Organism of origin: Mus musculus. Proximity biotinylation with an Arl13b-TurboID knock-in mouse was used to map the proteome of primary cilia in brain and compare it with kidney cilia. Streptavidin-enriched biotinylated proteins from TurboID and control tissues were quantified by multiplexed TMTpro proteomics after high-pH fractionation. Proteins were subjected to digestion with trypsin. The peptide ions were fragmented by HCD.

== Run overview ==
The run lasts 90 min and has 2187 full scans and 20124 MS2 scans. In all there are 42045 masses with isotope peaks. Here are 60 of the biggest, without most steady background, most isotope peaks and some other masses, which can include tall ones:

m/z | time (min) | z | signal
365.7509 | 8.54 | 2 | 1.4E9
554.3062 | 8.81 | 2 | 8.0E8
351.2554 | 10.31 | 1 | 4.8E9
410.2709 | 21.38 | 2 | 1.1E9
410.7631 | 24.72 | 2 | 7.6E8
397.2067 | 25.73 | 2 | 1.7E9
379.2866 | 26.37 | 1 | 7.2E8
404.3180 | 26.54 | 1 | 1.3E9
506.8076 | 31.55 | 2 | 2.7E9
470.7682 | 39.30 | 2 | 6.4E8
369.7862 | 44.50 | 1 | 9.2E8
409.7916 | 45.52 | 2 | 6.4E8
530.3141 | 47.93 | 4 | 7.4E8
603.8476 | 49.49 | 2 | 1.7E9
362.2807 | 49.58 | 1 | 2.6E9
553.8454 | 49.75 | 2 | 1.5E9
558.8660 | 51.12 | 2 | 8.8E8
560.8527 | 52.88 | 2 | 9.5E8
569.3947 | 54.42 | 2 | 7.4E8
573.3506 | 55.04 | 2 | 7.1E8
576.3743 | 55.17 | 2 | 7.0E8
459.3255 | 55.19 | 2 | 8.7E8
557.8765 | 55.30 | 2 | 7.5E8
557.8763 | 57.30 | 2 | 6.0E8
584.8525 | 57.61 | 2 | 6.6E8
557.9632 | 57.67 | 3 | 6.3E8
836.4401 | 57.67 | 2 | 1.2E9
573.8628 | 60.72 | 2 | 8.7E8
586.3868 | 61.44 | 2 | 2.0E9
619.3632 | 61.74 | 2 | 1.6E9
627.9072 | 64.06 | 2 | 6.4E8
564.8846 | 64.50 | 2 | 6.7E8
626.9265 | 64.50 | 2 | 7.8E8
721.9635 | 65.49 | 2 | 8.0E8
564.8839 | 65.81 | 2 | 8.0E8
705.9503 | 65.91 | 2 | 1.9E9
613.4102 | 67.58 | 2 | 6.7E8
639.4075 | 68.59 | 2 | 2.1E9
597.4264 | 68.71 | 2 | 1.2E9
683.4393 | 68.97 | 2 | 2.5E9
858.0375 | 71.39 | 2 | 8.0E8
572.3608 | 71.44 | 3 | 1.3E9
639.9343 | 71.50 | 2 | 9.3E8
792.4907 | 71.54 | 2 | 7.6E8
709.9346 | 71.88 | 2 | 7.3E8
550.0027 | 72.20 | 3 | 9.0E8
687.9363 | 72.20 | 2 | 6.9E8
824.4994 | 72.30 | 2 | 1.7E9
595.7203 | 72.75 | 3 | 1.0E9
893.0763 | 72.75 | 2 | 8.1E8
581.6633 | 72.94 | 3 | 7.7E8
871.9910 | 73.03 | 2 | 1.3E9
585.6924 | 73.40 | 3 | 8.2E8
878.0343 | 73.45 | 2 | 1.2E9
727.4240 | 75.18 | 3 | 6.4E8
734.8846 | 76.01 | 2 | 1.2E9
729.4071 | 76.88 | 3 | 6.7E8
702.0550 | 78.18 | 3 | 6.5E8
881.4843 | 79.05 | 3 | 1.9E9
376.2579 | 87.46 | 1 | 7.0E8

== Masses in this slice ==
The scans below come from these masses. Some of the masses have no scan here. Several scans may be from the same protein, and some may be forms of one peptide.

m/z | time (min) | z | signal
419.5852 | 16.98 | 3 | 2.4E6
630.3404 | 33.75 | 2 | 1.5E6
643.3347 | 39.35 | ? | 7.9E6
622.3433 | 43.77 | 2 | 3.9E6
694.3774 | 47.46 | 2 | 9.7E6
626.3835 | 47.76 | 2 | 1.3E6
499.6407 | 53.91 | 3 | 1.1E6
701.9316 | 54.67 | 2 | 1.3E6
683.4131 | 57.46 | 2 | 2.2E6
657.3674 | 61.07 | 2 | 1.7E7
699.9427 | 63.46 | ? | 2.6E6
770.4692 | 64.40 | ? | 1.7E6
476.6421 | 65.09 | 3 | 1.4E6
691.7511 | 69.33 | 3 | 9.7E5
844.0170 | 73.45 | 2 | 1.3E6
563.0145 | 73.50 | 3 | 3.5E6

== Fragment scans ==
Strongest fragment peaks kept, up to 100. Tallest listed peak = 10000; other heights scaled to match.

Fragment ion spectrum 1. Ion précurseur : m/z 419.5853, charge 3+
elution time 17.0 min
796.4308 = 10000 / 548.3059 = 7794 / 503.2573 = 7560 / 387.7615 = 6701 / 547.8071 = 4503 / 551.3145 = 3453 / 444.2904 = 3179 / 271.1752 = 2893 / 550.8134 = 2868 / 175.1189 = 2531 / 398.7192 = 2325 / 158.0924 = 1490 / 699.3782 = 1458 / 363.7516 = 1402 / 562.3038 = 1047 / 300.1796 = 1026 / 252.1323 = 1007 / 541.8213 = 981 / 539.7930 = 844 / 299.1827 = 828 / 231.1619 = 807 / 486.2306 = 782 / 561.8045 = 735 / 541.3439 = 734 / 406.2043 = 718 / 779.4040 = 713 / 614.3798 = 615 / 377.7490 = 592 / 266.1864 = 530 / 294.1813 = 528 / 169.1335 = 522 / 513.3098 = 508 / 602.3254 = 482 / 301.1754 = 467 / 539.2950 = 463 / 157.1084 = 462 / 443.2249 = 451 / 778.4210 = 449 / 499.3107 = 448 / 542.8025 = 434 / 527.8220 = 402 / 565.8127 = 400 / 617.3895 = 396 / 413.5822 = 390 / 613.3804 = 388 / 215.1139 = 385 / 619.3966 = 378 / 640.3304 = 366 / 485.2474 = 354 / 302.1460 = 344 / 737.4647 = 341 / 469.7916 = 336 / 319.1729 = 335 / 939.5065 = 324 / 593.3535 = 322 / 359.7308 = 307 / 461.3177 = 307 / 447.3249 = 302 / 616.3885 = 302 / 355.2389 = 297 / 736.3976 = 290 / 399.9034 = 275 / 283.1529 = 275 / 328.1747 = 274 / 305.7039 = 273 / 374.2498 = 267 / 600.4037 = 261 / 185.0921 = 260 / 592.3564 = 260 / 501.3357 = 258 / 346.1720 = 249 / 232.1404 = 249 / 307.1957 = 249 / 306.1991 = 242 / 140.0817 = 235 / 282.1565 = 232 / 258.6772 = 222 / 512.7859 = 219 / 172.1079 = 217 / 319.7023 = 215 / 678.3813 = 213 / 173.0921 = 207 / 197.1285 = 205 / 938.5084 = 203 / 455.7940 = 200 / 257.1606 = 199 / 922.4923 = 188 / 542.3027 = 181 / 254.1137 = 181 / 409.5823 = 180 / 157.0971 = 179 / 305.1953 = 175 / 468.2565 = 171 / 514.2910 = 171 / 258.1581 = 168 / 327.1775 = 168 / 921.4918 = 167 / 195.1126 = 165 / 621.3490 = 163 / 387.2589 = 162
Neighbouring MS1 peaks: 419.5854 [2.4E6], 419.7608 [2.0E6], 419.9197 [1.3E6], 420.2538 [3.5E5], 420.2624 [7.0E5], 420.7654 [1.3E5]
Rank 1: (+304.21)-RPPVPSSGR
Match confidence: 99%
Other candidates: none in contention
From: Ankyrin-2 (Ank2, Q8C8R3)
Explained peaks:
ion	m/z
internal-PS-CO	157.0971
y(1)-H2O	157.1084
y(1)-NH3	158.0924
internal-PV-CO	169.1335
y(1)	175.1189
internal-PS	185.0921
internal-PP	195.1126
internal-PV	197.1285
y(2)-NH3	215.1139
b(1)++	231.1619
y(2)	232.1404
y(5)++	252.1323
b(2)-NH3++	271.1752
internal-PPV	294.1813
y(3)-NH3	302.1460
y(3)	319.1729
b(3)-NH3++	319.7023
b(4)++	377.7490
y(8)++	398.7192
y(4)	406.2043
prec-H2O+++	413.5822
b(1)	461.3177
b(6)++	469.7916
y(5)-H2O	485.2474
y(5)-NH3	486.2306
y(5)	503.2573
b(7)++	513.3098
b(2)-NH3	541.3439
b(8)++	541.8213
y(6)	602.3254
y(7)	699.3782
b(4)-NH3	737.4647
y(8)-H2O	778.4210
y(8)-NH3	779.4040
y(8)	796.4308

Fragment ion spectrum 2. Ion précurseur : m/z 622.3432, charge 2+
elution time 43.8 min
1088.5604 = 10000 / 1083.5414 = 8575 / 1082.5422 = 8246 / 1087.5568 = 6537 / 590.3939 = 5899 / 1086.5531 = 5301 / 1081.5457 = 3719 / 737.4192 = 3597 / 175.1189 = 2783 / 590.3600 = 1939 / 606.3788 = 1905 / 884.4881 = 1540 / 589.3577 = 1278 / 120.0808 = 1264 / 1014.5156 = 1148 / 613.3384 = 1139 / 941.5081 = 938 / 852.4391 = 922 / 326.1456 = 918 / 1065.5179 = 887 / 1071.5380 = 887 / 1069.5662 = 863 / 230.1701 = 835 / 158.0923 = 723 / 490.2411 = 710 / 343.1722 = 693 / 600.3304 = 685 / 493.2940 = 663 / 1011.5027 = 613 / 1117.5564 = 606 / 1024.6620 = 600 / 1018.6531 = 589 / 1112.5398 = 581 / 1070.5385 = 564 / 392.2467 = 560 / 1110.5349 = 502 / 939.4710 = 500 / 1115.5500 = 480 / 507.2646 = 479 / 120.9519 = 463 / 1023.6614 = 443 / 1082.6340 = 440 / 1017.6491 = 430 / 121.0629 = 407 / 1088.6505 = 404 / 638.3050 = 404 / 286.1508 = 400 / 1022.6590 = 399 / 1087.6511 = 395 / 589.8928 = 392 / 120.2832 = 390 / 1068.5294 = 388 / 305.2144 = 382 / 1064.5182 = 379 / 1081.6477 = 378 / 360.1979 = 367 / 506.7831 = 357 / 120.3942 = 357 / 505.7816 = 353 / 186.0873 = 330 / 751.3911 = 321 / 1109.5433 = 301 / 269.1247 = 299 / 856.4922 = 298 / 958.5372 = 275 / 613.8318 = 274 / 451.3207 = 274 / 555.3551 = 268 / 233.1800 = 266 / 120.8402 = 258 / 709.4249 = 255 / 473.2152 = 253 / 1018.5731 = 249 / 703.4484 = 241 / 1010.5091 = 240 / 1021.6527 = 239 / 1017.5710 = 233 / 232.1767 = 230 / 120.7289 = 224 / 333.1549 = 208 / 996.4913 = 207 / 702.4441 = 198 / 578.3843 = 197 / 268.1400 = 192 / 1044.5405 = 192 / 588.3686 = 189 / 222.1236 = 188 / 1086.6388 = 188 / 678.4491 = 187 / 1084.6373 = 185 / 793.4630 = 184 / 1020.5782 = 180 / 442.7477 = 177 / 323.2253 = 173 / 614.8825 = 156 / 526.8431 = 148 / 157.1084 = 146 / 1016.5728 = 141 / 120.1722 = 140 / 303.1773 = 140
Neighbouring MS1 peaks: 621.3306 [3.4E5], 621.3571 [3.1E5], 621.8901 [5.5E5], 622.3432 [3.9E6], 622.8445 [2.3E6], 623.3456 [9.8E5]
Rank 1: (+304.21)-STLMFGQR
Match confidence: 99%
Other candidates: none in contention
From: Kinesin heavy chain isoform 5A (Kif5a, P33175) (or a close relative)
Explained peaks:
ion	m/z
immonium F	120.0808
y(1)-H2O	157.1084
y(1)-NH3	158.0923
y(1)	175.1189
y(2)-NH3	286.1508
y(2)	303.1773
intact tag	305.2144
internal-FGQ	333.1549
y(3)-NH3	343.1722
y(3)	360.1979
b(1)	392.2467
y(4)-NH3	490.2411
b(2)	493.2940
y(4)	507.2646
a(3)	578.3843
b(3)-H2O	588.3686
b(3)	606.3788
prec-H2O++	613.3384
prec-NH3++	613.8318
y(5)	638.3050
a(4)	709.4249
b(4)	737.4192
y(6)	751.3911
y(7)	852.4391
a(5)	856.4922
b(5)	884.4881
b(6)	941.5081
b(7)	1069.5662

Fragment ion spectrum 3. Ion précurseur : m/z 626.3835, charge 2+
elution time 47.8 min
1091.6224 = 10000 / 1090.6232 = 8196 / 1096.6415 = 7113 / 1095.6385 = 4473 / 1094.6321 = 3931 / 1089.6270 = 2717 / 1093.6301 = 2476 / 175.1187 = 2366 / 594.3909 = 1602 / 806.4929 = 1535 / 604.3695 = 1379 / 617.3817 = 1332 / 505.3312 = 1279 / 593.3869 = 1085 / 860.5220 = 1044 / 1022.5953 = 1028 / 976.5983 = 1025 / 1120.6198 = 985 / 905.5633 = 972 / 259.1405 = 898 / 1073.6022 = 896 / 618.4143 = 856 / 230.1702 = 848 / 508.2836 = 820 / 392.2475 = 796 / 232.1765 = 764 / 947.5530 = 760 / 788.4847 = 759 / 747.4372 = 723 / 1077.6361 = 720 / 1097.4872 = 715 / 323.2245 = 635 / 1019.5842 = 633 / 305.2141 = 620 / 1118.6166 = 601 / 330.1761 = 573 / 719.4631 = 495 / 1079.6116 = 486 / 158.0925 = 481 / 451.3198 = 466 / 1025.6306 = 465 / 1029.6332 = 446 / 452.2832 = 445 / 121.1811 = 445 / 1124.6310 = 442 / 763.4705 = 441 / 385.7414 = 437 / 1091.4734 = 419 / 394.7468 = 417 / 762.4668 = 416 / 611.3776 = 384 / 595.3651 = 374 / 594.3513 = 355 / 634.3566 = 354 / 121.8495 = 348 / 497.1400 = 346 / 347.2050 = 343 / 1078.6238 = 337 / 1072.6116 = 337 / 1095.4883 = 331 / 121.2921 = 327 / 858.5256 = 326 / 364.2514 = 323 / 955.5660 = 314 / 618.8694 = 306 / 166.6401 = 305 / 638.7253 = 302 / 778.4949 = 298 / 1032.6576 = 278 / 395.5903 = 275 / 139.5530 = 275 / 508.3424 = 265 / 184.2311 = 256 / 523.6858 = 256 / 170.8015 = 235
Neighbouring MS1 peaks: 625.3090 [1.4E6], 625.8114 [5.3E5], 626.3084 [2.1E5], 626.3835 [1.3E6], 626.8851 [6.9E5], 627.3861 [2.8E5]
Rank 1: (+304.21)-SLLTSVATR
Match confidence: 99%
Other candidates: none in contention
From: Isoleucine--tRNA ligase, mitochondrial (Iars2, Q8BIJ6)
Explained peaks:
ion	m/z
y(1)-NH3	158.0925
y(1)	175.1187
y(2)-NH3	259.1405
intact tag	305.2141
y(3)-NH3	330.1761
y(3)	347.2050
a(1)	364.2514
b(1)	392.2475
b(2)	505.3312
prec-H2O++	617.3817
b(3)	618.4143
y(6)	634.3566
b(4)	719.4631
y(7)	747.4372
a(5)	778.4949
b(5)-H2O	788.4847
b(5)	806.4929
y(8)	860.5220
b(6)	905.5633
b(7)	976.5983

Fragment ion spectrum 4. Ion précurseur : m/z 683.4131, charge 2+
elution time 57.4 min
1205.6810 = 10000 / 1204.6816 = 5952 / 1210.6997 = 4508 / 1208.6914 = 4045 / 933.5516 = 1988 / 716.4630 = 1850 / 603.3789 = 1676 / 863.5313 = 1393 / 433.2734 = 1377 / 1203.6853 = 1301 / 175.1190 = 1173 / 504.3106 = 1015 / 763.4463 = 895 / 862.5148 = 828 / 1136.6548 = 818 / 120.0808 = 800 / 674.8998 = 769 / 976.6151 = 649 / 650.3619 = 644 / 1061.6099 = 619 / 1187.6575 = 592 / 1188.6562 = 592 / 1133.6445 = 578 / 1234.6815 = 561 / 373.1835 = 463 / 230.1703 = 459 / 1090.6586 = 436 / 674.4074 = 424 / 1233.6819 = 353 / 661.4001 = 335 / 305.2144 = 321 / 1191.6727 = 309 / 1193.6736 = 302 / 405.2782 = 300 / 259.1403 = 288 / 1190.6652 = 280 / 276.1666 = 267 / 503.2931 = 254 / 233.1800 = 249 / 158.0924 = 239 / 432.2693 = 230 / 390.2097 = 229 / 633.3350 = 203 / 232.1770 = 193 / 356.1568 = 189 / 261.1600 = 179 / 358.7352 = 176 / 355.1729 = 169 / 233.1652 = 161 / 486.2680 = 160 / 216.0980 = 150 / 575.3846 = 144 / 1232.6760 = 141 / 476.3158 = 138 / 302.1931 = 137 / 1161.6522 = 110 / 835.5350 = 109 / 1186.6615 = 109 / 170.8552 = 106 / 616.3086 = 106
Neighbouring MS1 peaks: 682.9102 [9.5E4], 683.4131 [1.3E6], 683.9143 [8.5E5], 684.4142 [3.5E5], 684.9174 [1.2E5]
Rank 1: (+304.21)-QAVIFINTR
Match confidence: 75%
Other candidates: (+304.21)-QAVIFLNTR - 25%
The sequence fits with Ile and with Leu.
From: Eukaryotic initiation factor 4A-I (Eif4a1, P60843) (or a close relative)
Explained peaks (first sequence):
ion	m/z
immonium F	120.0808
y(1)-NH3	158.0924
y(1)	175.1190
y(2)-NH3	259.1403
y(2)	276.1666
intact tag	305.2144
y(3)-NH3	373.1835
y(3)	390.2097
a(1)	405.2782
b(1)	433.2734
a(2)	476.3158
y(4)-NH3	486.2680
y(4)	503.2931
b(2)	504.3106
a(3)	575.3846
b(3)	603.3789
y(5)-NH3	633.3350
y(5)	650.3619
prec-H2O++	674.4074
prec-NH3++	674.8998
b(4)	716.4630
y(6)	763.4463
a(5)	835.5350
y(7)	862.5148
b(5)	863.5313
y(8)	933.5516
b(6)	976.6151
b(7)	1090.6586

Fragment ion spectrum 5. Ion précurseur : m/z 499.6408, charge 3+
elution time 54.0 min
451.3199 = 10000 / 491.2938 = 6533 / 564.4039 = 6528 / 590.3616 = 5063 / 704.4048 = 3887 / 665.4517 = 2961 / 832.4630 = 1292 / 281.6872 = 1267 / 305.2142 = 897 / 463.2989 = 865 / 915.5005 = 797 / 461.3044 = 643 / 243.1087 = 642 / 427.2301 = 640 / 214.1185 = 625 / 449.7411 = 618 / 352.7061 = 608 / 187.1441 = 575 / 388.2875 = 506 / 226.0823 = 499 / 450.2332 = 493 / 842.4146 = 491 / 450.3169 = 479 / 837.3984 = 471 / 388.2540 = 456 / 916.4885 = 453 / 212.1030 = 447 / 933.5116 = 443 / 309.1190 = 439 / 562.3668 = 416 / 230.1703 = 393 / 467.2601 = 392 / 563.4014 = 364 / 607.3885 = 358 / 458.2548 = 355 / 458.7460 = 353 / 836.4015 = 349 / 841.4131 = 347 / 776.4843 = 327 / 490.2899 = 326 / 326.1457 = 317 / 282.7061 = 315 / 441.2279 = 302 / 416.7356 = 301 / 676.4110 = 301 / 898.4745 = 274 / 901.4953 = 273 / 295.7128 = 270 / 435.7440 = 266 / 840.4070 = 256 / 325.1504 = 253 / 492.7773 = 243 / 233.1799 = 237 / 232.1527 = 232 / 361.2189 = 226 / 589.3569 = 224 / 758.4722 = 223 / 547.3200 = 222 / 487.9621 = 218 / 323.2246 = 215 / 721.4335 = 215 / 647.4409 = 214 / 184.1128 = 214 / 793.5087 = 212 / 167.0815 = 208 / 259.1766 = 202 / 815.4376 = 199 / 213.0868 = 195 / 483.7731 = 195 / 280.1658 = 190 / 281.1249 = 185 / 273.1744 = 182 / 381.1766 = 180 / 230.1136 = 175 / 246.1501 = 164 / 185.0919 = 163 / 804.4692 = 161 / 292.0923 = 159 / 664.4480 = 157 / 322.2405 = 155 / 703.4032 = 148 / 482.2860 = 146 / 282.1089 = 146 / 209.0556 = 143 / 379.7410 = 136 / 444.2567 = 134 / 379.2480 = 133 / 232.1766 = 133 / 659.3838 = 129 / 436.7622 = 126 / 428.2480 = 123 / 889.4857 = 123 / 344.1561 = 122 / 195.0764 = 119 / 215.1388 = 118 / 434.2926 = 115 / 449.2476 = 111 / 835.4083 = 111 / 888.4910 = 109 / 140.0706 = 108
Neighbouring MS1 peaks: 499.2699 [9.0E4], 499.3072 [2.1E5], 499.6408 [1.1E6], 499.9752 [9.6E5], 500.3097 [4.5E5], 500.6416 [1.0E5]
Rank 1: (+304.21)-WVNQTLK(+304.21)
Match confidence: 99%
Other candidates: none in contention
From: Plastin-1 (Pls1, Q3V0K9)
Explained peaks:
ion	m/z
internal-TL-CO	187.1441
internal-QT-H2O	212.1030
internal-VN	214.1185
internal-TL	215.1388
internal-QT	230.1136
internal-NQ	243.1087
y(2)++	282.7061
intact tag	305.2142
internal-NQT-H2O	326.1457
internal-NQT	344.1561
y(4)-H2O++	388.2540
y(1)-NH3	434.2926
y(1)	451.3199
a(1)	463.2989
b(1)	491.2938
a(2)	562.3668
y(2)	564.4039
b(2)	590.3616
y(3)-H2O	647.4409
y(3)	665.4517
a(3)	676.4110
b(3)	704.4048
y(4)-NH3	776.4843
y(4)	793.5087
a(4)	804.4692
b(4)-NH3	815.4376
b(4)	832.4630
b(5)-H2O	915.5005
b(5)-NH3	916.4885
b(5)	933.5116

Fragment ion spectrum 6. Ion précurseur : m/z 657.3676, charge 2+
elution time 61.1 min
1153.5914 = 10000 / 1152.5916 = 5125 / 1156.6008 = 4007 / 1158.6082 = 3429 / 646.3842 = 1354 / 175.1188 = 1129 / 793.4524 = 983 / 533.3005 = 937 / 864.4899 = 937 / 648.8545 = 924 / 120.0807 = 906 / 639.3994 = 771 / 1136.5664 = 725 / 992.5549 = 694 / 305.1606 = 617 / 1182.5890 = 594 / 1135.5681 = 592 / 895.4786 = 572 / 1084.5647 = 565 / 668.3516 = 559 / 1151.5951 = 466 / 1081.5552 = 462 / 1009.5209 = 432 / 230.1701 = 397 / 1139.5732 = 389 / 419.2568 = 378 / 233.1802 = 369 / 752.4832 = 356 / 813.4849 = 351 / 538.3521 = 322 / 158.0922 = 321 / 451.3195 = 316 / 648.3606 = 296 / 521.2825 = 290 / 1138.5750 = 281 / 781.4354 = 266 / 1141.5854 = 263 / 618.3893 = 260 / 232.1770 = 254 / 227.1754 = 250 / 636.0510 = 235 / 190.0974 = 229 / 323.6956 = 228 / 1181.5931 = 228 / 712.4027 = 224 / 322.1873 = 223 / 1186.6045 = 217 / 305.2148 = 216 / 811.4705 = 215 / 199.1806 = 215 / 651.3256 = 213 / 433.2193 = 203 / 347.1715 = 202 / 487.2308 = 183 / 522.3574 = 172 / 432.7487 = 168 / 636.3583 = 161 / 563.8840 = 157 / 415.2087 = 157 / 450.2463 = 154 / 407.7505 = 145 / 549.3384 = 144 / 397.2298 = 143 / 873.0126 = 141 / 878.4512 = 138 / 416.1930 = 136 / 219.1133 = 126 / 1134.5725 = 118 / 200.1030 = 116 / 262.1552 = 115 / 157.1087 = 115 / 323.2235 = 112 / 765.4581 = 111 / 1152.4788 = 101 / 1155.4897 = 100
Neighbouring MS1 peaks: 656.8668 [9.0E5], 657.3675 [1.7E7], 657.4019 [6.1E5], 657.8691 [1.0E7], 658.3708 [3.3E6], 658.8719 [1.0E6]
Rank 1: (+304.21)-NNIFAQFR
Match confidence: 99%
Other candidates: none in contention
From: Exocyst complex component 6 (Exoc6, Q8R313)
Explained peaks:
ion	m/z
immonium F	120.0807
y(1)-H2O	157.1087
y(1)-NH3	158.0922
y(1)	175.1188
y(2)-NH3	305.1606
intact tag	305.2148
y(2)	322.1873
internal-FAQ	347.1715
b(1)	419.2568
y(3)-NH3	433.2193
y(3)	450.2463
y(4)	521.2825
b(2)	533.3005
a(3)	618.3893
b(3)	646.3842
prec-H2O++	648.3606
prec-NH3++	648.8545
y(5)-NH3	651.3256
y(5)	668.3516
a(4)	765.4581
y(6)	781.4354
b(4)	793.4524
b(5)	864.4899
y(7)-NH3	878.4512
y(7)	895.4786
b(6)	992.5549

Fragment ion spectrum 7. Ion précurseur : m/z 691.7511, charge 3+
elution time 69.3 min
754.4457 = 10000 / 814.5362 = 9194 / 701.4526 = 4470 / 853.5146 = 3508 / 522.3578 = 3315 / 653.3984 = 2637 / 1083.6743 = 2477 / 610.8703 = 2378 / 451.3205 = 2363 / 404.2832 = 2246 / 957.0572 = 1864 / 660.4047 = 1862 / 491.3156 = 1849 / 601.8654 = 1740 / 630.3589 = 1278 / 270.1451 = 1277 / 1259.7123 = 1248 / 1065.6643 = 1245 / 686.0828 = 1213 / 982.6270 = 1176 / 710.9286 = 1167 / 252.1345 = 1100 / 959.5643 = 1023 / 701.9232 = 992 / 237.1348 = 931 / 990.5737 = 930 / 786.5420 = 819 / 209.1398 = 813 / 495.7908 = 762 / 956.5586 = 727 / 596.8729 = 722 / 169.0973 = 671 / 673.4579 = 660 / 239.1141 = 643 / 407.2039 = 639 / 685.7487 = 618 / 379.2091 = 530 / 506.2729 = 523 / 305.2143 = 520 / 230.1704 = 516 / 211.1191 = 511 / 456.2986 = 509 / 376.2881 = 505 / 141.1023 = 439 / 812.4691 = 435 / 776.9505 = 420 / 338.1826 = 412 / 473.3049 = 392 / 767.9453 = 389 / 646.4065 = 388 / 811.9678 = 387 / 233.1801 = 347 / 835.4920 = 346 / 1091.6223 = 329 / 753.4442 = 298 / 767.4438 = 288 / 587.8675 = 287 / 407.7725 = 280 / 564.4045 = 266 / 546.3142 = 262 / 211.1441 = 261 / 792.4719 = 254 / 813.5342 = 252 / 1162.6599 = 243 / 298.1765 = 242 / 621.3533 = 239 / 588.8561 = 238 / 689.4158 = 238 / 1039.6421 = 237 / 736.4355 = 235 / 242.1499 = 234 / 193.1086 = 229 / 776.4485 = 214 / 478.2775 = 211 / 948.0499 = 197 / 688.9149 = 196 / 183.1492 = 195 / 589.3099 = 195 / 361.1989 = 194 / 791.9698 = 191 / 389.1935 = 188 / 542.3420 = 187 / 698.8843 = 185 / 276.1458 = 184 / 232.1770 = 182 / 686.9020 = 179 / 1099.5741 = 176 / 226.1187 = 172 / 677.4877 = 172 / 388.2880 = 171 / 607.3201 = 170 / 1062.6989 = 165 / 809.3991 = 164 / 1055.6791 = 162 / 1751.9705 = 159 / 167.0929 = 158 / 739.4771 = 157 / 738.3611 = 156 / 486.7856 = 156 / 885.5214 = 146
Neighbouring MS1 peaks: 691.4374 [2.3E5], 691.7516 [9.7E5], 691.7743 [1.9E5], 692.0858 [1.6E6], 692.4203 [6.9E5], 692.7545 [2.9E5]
Rank 1: (+304.21)-VSPLLPATHVTMAK(+304.21)
Match confidence: 99%
Other candidates: none in contention
From: Isoleucine--tRNA ligase, mitochondrial (Iars2, Q8BIJ6)
Explained peaks:
ion	m/z
internal-PA-CO	141.1023
internal-PA	169.0973
internal-PL-CO	183.1492
internal-HV-CO	209.1398
internal-TH-CO	211.1191
internal-PL	211.1441
internal-HV	237.1348
internal-TH	239.1141
internal-PAT-H2O	252.1345
internal-PAT	270.1451
internal-SPL	298.1765
intact tag	305.2143
internal-THV	338.1826
a(1)	376.2881
b(1)	404.2832
internal-PATH	407.2039
y(1)	451.3205
b(2)-H2O	473.3049
y(6)-H2O++	486.7856
b(2)	491.3156
y(6)++	495.7908
internal-PATHV	506.2729
y(2)	522.3578
y(7)++	546.3142
b(9)-H2O++	601.8654
internal-PATHVT	607.3201
b(9)++	610.8703
y(9)-H2O++	621.3533
y(9)++	630.3589
y(3)	653.3984
b(10)++	660.4047
a(4)	673.4579
prec-H2O+++	685.7487
prec-NH3+++	686.0828
y(10)++	686.9020
b(4)	701.4526
b(11)-H2O++	701.9232
b(11)++	710.9286
y(4)-H2O	736.4355
y(4)	754.4457
b(12)-H2O++	767.4438
b(12)-H2O++ iso1	767.9453
b(12)++	776.4485
a(5)	786.5420
y(12)++	791.9698
y(12)++ iso1	792.4719
b(13)++	811.9678
b(13)++ iso1	812.4691
b(5)	814.5362
y(13)++	835.4920
y(5)	853.5146
b(7)	982.6270
y(6)	990.5737
a(8)	1055.6791
b(8)-H2O	1065.6643
b(8)	1083.6743
y(7)	1091.6223
y(8)	1162.6599
y(9)	1259.7123

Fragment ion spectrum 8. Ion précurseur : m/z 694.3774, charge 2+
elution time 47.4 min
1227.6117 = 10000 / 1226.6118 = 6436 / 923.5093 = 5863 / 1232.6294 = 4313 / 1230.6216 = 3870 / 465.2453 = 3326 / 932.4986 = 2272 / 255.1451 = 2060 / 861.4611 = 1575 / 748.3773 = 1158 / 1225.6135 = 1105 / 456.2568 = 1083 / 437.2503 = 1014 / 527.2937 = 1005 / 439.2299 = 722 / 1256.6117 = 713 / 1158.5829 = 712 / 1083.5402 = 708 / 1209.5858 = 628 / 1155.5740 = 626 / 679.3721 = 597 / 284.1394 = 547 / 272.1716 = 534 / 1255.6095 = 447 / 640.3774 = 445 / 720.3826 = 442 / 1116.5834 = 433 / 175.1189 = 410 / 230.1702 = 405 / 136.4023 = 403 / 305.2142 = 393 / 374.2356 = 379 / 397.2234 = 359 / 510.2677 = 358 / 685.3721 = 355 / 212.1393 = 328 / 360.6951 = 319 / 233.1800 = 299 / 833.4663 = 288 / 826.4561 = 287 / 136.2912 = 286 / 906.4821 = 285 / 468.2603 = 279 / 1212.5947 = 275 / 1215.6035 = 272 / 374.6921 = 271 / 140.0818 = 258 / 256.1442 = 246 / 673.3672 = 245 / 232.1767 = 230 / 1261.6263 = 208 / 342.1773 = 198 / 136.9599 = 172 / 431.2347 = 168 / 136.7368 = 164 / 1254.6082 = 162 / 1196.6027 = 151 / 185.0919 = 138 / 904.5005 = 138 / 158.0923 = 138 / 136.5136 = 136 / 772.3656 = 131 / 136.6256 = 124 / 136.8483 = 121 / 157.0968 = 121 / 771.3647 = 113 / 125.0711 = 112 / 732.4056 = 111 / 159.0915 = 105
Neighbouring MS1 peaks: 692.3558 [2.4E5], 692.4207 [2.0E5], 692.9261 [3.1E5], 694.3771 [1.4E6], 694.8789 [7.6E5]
Rank 1: (+304.21)-C(+57.02)PWLAPSPR
Match confidence: 99%
Other candidates: none in contention
From: Inactive hydroxysteroid dehydrogenase-like protein 1 (Hsdl1, Q8BTX9)
Explained peaks:
ion	m/z
y(1)-NH3	158.0923
immonium W	159.0915
y(1)	175.1189
y(2)-NH3	255.1451
y(2)	272.1716
intact tag	305.2142
y(3)-NH3	342.1773
internal-PWL	397.2234
a(1)	437.2503
y(4)-NH3	439.2299
y(4)	456.2568
b(1)	465.2453
internal-PWLA	468.2603
y(5)-NH3	510.2677
y(5)	527.2937
y(6)	640.3774
prec-H2O++	685.3721
a(3)	720.3826
b(3)	748.3773
y(7)	826.4561
a(4)	833.4663
b(4)	861.4611
a(5)	904.5005
y(8)-NH3	906.4821
y(8)	923.5093
b(5)	932.4986
b(7)	1116.5834

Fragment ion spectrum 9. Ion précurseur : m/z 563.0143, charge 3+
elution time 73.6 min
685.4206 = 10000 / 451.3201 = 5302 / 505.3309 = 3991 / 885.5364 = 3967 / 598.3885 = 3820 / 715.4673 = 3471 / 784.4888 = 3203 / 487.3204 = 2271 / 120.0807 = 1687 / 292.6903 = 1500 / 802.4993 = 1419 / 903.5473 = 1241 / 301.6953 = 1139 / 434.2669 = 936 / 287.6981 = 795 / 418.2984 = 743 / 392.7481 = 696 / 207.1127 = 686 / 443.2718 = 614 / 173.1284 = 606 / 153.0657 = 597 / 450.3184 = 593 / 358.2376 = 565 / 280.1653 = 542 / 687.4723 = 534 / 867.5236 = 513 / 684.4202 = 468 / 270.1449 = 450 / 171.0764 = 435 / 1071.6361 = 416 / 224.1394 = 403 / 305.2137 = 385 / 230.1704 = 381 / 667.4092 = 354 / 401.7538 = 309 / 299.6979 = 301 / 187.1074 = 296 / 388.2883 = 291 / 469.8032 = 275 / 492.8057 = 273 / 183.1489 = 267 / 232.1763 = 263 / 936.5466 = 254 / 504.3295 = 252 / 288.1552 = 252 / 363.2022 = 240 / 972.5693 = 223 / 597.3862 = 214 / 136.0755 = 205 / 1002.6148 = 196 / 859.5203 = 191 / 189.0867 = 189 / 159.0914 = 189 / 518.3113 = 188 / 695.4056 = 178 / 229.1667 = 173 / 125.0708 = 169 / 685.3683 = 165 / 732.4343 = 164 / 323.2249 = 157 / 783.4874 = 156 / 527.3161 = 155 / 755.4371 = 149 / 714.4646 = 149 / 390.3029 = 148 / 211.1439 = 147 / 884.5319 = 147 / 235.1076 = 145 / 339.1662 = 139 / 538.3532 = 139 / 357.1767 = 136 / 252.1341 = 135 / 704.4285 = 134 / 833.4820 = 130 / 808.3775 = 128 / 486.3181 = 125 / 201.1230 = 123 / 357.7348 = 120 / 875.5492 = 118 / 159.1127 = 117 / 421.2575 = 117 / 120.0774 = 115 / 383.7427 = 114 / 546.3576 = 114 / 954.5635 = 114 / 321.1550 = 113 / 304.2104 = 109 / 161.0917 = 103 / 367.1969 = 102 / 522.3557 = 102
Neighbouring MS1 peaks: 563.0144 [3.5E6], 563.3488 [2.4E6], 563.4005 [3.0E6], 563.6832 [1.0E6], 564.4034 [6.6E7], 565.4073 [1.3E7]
Rank 1: (+304.21)-LSPLSTVSFK(+304.21)
Match confidence: 99%
Other candidates: none in contention
From: Reticulon-4 (Rtn4, Q99P72)
Explained peaks:
ion	m/z
immonium F	120.0807
internal-VS-CO	159.1127
internal-ST-CO	161.0917
internal-ST-H2O	171.0764
internal-LS-CO	173.1284
internal-PL-CO	183.1489
internal-VS	187.1074
internal-ST	189.0867
internal-LS	201.1230
internal-SF-CO	207.1127
internal-PL	211.1439
internal-SF	235.1076
internal-STV-H2O	270.1449
internal-STV	288.1552
y(2)++	299.6979
intact tag	305.2137
y(4)-H2O++	383.7427
a(1)	390.3029
y(4)++	392.7481
b(1)	418.2984
y(5)-H2O++	434.2669
y(5)++	443.2718
y(1)	451.3201
b(2)-H2O	487.3204
b(2)	505.3309
y(2)	598.3885
y(3)-H2O	667.4092
y(3)	685.4206
a(4)	687.4723
b(4)	715.4673
y(4)	784.4888
b(5)	802.4993
y(5)-H2O	867.5236
a(6)	875.5492
y(5)	885.5364
b(6)	903.5473
y(6)-H2O	954.5635
y(6)	972.5693
b(7)	1002.6148
b(8)-H2O	1071.6361

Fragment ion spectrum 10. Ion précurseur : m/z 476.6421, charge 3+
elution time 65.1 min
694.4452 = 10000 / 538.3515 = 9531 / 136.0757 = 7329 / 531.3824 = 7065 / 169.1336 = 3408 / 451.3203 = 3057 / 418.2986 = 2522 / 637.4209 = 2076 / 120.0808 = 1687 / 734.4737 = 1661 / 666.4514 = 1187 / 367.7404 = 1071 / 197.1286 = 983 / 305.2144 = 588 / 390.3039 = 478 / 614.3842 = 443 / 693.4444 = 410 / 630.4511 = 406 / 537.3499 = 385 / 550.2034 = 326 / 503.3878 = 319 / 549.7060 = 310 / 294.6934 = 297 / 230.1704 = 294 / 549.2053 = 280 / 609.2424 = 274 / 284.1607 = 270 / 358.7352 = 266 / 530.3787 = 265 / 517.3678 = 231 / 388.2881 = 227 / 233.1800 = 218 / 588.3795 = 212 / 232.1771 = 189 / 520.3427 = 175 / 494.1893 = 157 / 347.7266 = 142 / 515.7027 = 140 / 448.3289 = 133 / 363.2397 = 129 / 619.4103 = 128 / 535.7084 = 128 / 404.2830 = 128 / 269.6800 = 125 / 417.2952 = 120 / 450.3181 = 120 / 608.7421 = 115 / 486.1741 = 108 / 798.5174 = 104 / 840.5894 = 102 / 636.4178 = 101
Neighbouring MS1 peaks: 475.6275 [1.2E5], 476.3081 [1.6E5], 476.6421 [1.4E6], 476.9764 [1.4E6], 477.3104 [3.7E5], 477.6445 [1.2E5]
Rank 1: (+304.21)-LLYPVSK(+304.21)
Match confidence: 95%
Other candidates: none in contention
From: Phosphatidylinositol 3-kinase regulatory subunit alpha (Pik3r1, P26450) (or a close relative)
Explained peaks:
ion	m/z
immonium Y	136.0757
internal-PV-CO	169.1336
internal-PV	197.1286
y(2)++	269.6800
internal-PVS	284.1607
intact tag	305.2144
y(4)-H2O++	358.7352
y(4)++	367.7404
a(1)	390.3039
b(1)	418.2986
y(1)	451.3203
a(2)	503.3878
y(2)-H2O	520.3427
b(2)	531.3824
y(2)	538.3515
y(3)-H2O	619.4103
y(3)	637.4209
a(3)	666.4514
b(3)	694.4452
y(4)	734.4737

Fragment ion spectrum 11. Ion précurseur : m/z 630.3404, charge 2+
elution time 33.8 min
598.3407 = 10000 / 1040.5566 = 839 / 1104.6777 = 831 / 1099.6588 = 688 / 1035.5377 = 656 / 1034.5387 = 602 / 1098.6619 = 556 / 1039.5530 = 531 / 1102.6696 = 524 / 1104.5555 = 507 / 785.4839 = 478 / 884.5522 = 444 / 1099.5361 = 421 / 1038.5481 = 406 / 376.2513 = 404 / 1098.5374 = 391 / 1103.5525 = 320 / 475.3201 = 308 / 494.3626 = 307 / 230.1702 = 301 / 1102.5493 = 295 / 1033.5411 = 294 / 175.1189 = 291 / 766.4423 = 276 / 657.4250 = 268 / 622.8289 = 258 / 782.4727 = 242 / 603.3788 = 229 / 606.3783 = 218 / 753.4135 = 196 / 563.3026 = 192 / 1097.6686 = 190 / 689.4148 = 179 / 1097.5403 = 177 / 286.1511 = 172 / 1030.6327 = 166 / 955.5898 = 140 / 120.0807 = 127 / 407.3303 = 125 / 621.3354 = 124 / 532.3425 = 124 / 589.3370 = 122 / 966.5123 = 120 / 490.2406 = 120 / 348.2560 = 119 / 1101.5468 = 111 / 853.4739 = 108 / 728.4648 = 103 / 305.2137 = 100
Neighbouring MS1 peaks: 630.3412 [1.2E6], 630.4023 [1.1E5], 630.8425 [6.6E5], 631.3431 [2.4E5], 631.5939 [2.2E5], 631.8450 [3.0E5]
Relative to scan 2, this peptide measures about 15.99 Da heavier. Shared peaks include that scan's b(3) and y(1). Shifted by that mass: that scan's b(4) to 753.4135.
Rank 1: (+304.21)-STLM(+15.99)FGQR
Match confidence: 90%
Other candidates: none in contention
From: Kinesin heavy chain isoform 5A (Kif5a, P33175) (or a close relative)
Explained peaks:
ion	m/z
immonium F	120.0807
y(1)	175.1189
y(2)-NH3	286.1511
intact tag	305.2137
y(4)-NH3	490.2406
prec-CH4SO++	598.3407
b(3)	606.3783
prec-H2O++	621.3354
b(4)-CH4SO	689.4148
b(4)	753.4135

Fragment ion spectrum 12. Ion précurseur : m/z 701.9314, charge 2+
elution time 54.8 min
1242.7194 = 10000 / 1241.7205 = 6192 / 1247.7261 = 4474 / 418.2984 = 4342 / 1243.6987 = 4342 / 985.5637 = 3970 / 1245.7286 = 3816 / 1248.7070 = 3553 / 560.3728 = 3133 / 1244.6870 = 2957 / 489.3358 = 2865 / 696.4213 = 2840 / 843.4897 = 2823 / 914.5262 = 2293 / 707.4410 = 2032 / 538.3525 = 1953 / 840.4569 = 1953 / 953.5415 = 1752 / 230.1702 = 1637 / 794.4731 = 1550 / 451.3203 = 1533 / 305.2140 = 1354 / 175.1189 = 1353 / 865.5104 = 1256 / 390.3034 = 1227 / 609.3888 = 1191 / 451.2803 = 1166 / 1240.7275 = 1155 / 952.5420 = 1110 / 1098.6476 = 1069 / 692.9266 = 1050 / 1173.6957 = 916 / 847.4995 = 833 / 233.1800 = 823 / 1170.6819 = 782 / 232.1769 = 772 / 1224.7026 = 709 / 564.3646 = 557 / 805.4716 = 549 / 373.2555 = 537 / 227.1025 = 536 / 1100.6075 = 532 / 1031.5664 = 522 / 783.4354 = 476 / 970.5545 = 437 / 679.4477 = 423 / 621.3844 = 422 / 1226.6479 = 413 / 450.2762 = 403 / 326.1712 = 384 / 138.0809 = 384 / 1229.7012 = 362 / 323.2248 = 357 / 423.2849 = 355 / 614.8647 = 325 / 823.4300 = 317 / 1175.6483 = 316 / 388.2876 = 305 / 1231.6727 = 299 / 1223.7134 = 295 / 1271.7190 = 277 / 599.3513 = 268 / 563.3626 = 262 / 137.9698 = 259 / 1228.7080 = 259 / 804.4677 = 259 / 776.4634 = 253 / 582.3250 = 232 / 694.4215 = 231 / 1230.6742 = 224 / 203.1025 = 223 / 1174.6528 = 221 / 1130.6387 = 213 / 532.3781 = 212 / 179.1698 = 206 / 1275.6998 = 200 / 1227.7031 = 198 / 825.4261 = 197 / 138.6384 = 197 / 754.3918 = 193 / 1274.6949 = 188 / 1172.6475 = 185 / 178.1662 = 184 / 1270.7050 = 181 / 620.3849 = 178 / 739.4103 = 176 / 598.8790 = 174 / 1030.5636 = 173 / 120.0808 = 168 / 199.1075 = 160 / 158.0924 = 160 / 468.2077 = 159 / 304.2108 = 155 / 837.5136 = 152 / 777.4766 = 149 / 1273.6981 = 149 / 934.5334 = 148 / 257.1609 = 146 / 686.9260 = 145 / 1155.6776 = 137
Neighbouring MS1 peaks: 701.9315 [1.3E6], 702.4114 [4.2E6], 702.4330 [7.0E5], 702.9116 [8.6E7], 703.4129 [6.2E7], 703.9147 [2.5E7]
Rank 1: (+304.21)-LAAFSASK(+304.21)
Match confidence: 99%
Other candidates: none in contention
From: Inactive hydroxysteroid dehydrogenase-like protein 1 (Hsdl1, Q8BTX9)
Explained peaks:
ion	m/z
immonium F	120.0808
intact tag	305.2140
a(1)	390.3034
b(1)	418.2984
y(1)	451.3203
b(2)	489.3358
a(3)	532.3781
y(2)	538.3525
b(3)	560.3728
y(3)	609.3888
a(4)	679.4477
prec-H2O++	692.9266
y(4)	696.4213
b(4)	707.4410
b(5)-H2O	776.4634
b(5)	794.4731
a(6)	837.5136
y(5)	843.4897
b(6)-H2O	847.4995
b(6)	865.5104
y(6)	914.5262
b(7)-H2O	934.5334
b(7)	952.5420
y(7)	985.5637

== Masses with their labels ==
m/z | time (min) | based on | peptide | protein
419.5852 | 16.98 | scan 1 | (+304.21)-RPPVPSSGR | Ank2
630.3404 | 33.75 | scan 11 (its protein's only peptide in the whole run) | (+304.21)-STLM(+15.99)FGQR | Kif5a (or a close relative) (rests on one peptide)
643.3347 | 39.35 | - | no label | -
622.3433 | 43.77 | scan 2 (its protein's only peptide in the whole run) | (+304.21)-STLMFGQR | Kif5a (or a close relative) (rests on one peptide)
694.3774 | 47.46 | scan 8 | (+304.21)-C(+57.02)PWLAPSPR | Hsdl1
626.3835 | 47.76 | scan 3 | (+304.21)-SLLTSVATR | Iars2
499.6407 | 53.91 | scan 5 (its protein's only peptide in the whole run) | (+304.21)-WVNQTLK(+304.21) | Pls1 (rests on one peptide)
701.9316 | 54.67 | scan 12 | (+304.21)-LAAFSASK(+304.21) | Hsdl1
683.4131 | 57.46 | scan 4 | (+304.21)-QAVIFINTR (I or L uncertain) | Eif4a1 (or a close relative)
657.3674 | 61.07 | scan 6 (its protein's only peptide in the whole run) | (+304.21)-NNIFAQFR | Exoc6 (rests on one peptide)
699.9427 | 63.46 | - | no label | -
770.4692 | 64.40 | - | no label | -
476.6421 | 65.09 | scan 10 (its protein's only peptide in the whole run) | (+304.21)-LLYPVSK(+304.21) | Pik3r1 (or a close relative) (rests on one peptide)
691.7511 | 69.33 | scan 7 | (+304.21)-VSPLLPATHVTMAK(+304.21) | Iars2
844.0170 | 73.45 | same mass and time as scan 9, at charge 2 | (+304.21)-LSPLSTVSFK(+304.21) | Rtn4
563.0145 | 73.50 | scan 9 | (+304.21)-LSPLSTVSFK(+304.21) | Rtn4

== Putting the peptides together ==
- Scans 3 and 7: 2 peptides of Isoleucine--tRNA ligase, mitochondrial (Iars2, Q8BIJ6). These scans cover residues 373-386 and 635-643 of its 1012 residues.
- Scans 8 and 12: 2 peptides of Inactive hydroxysteroid dehydrogenase-like protein 1 (Hsdl1, Q8BTX9). These scans cover residues 215-222 and 265-273 of its 330 residues.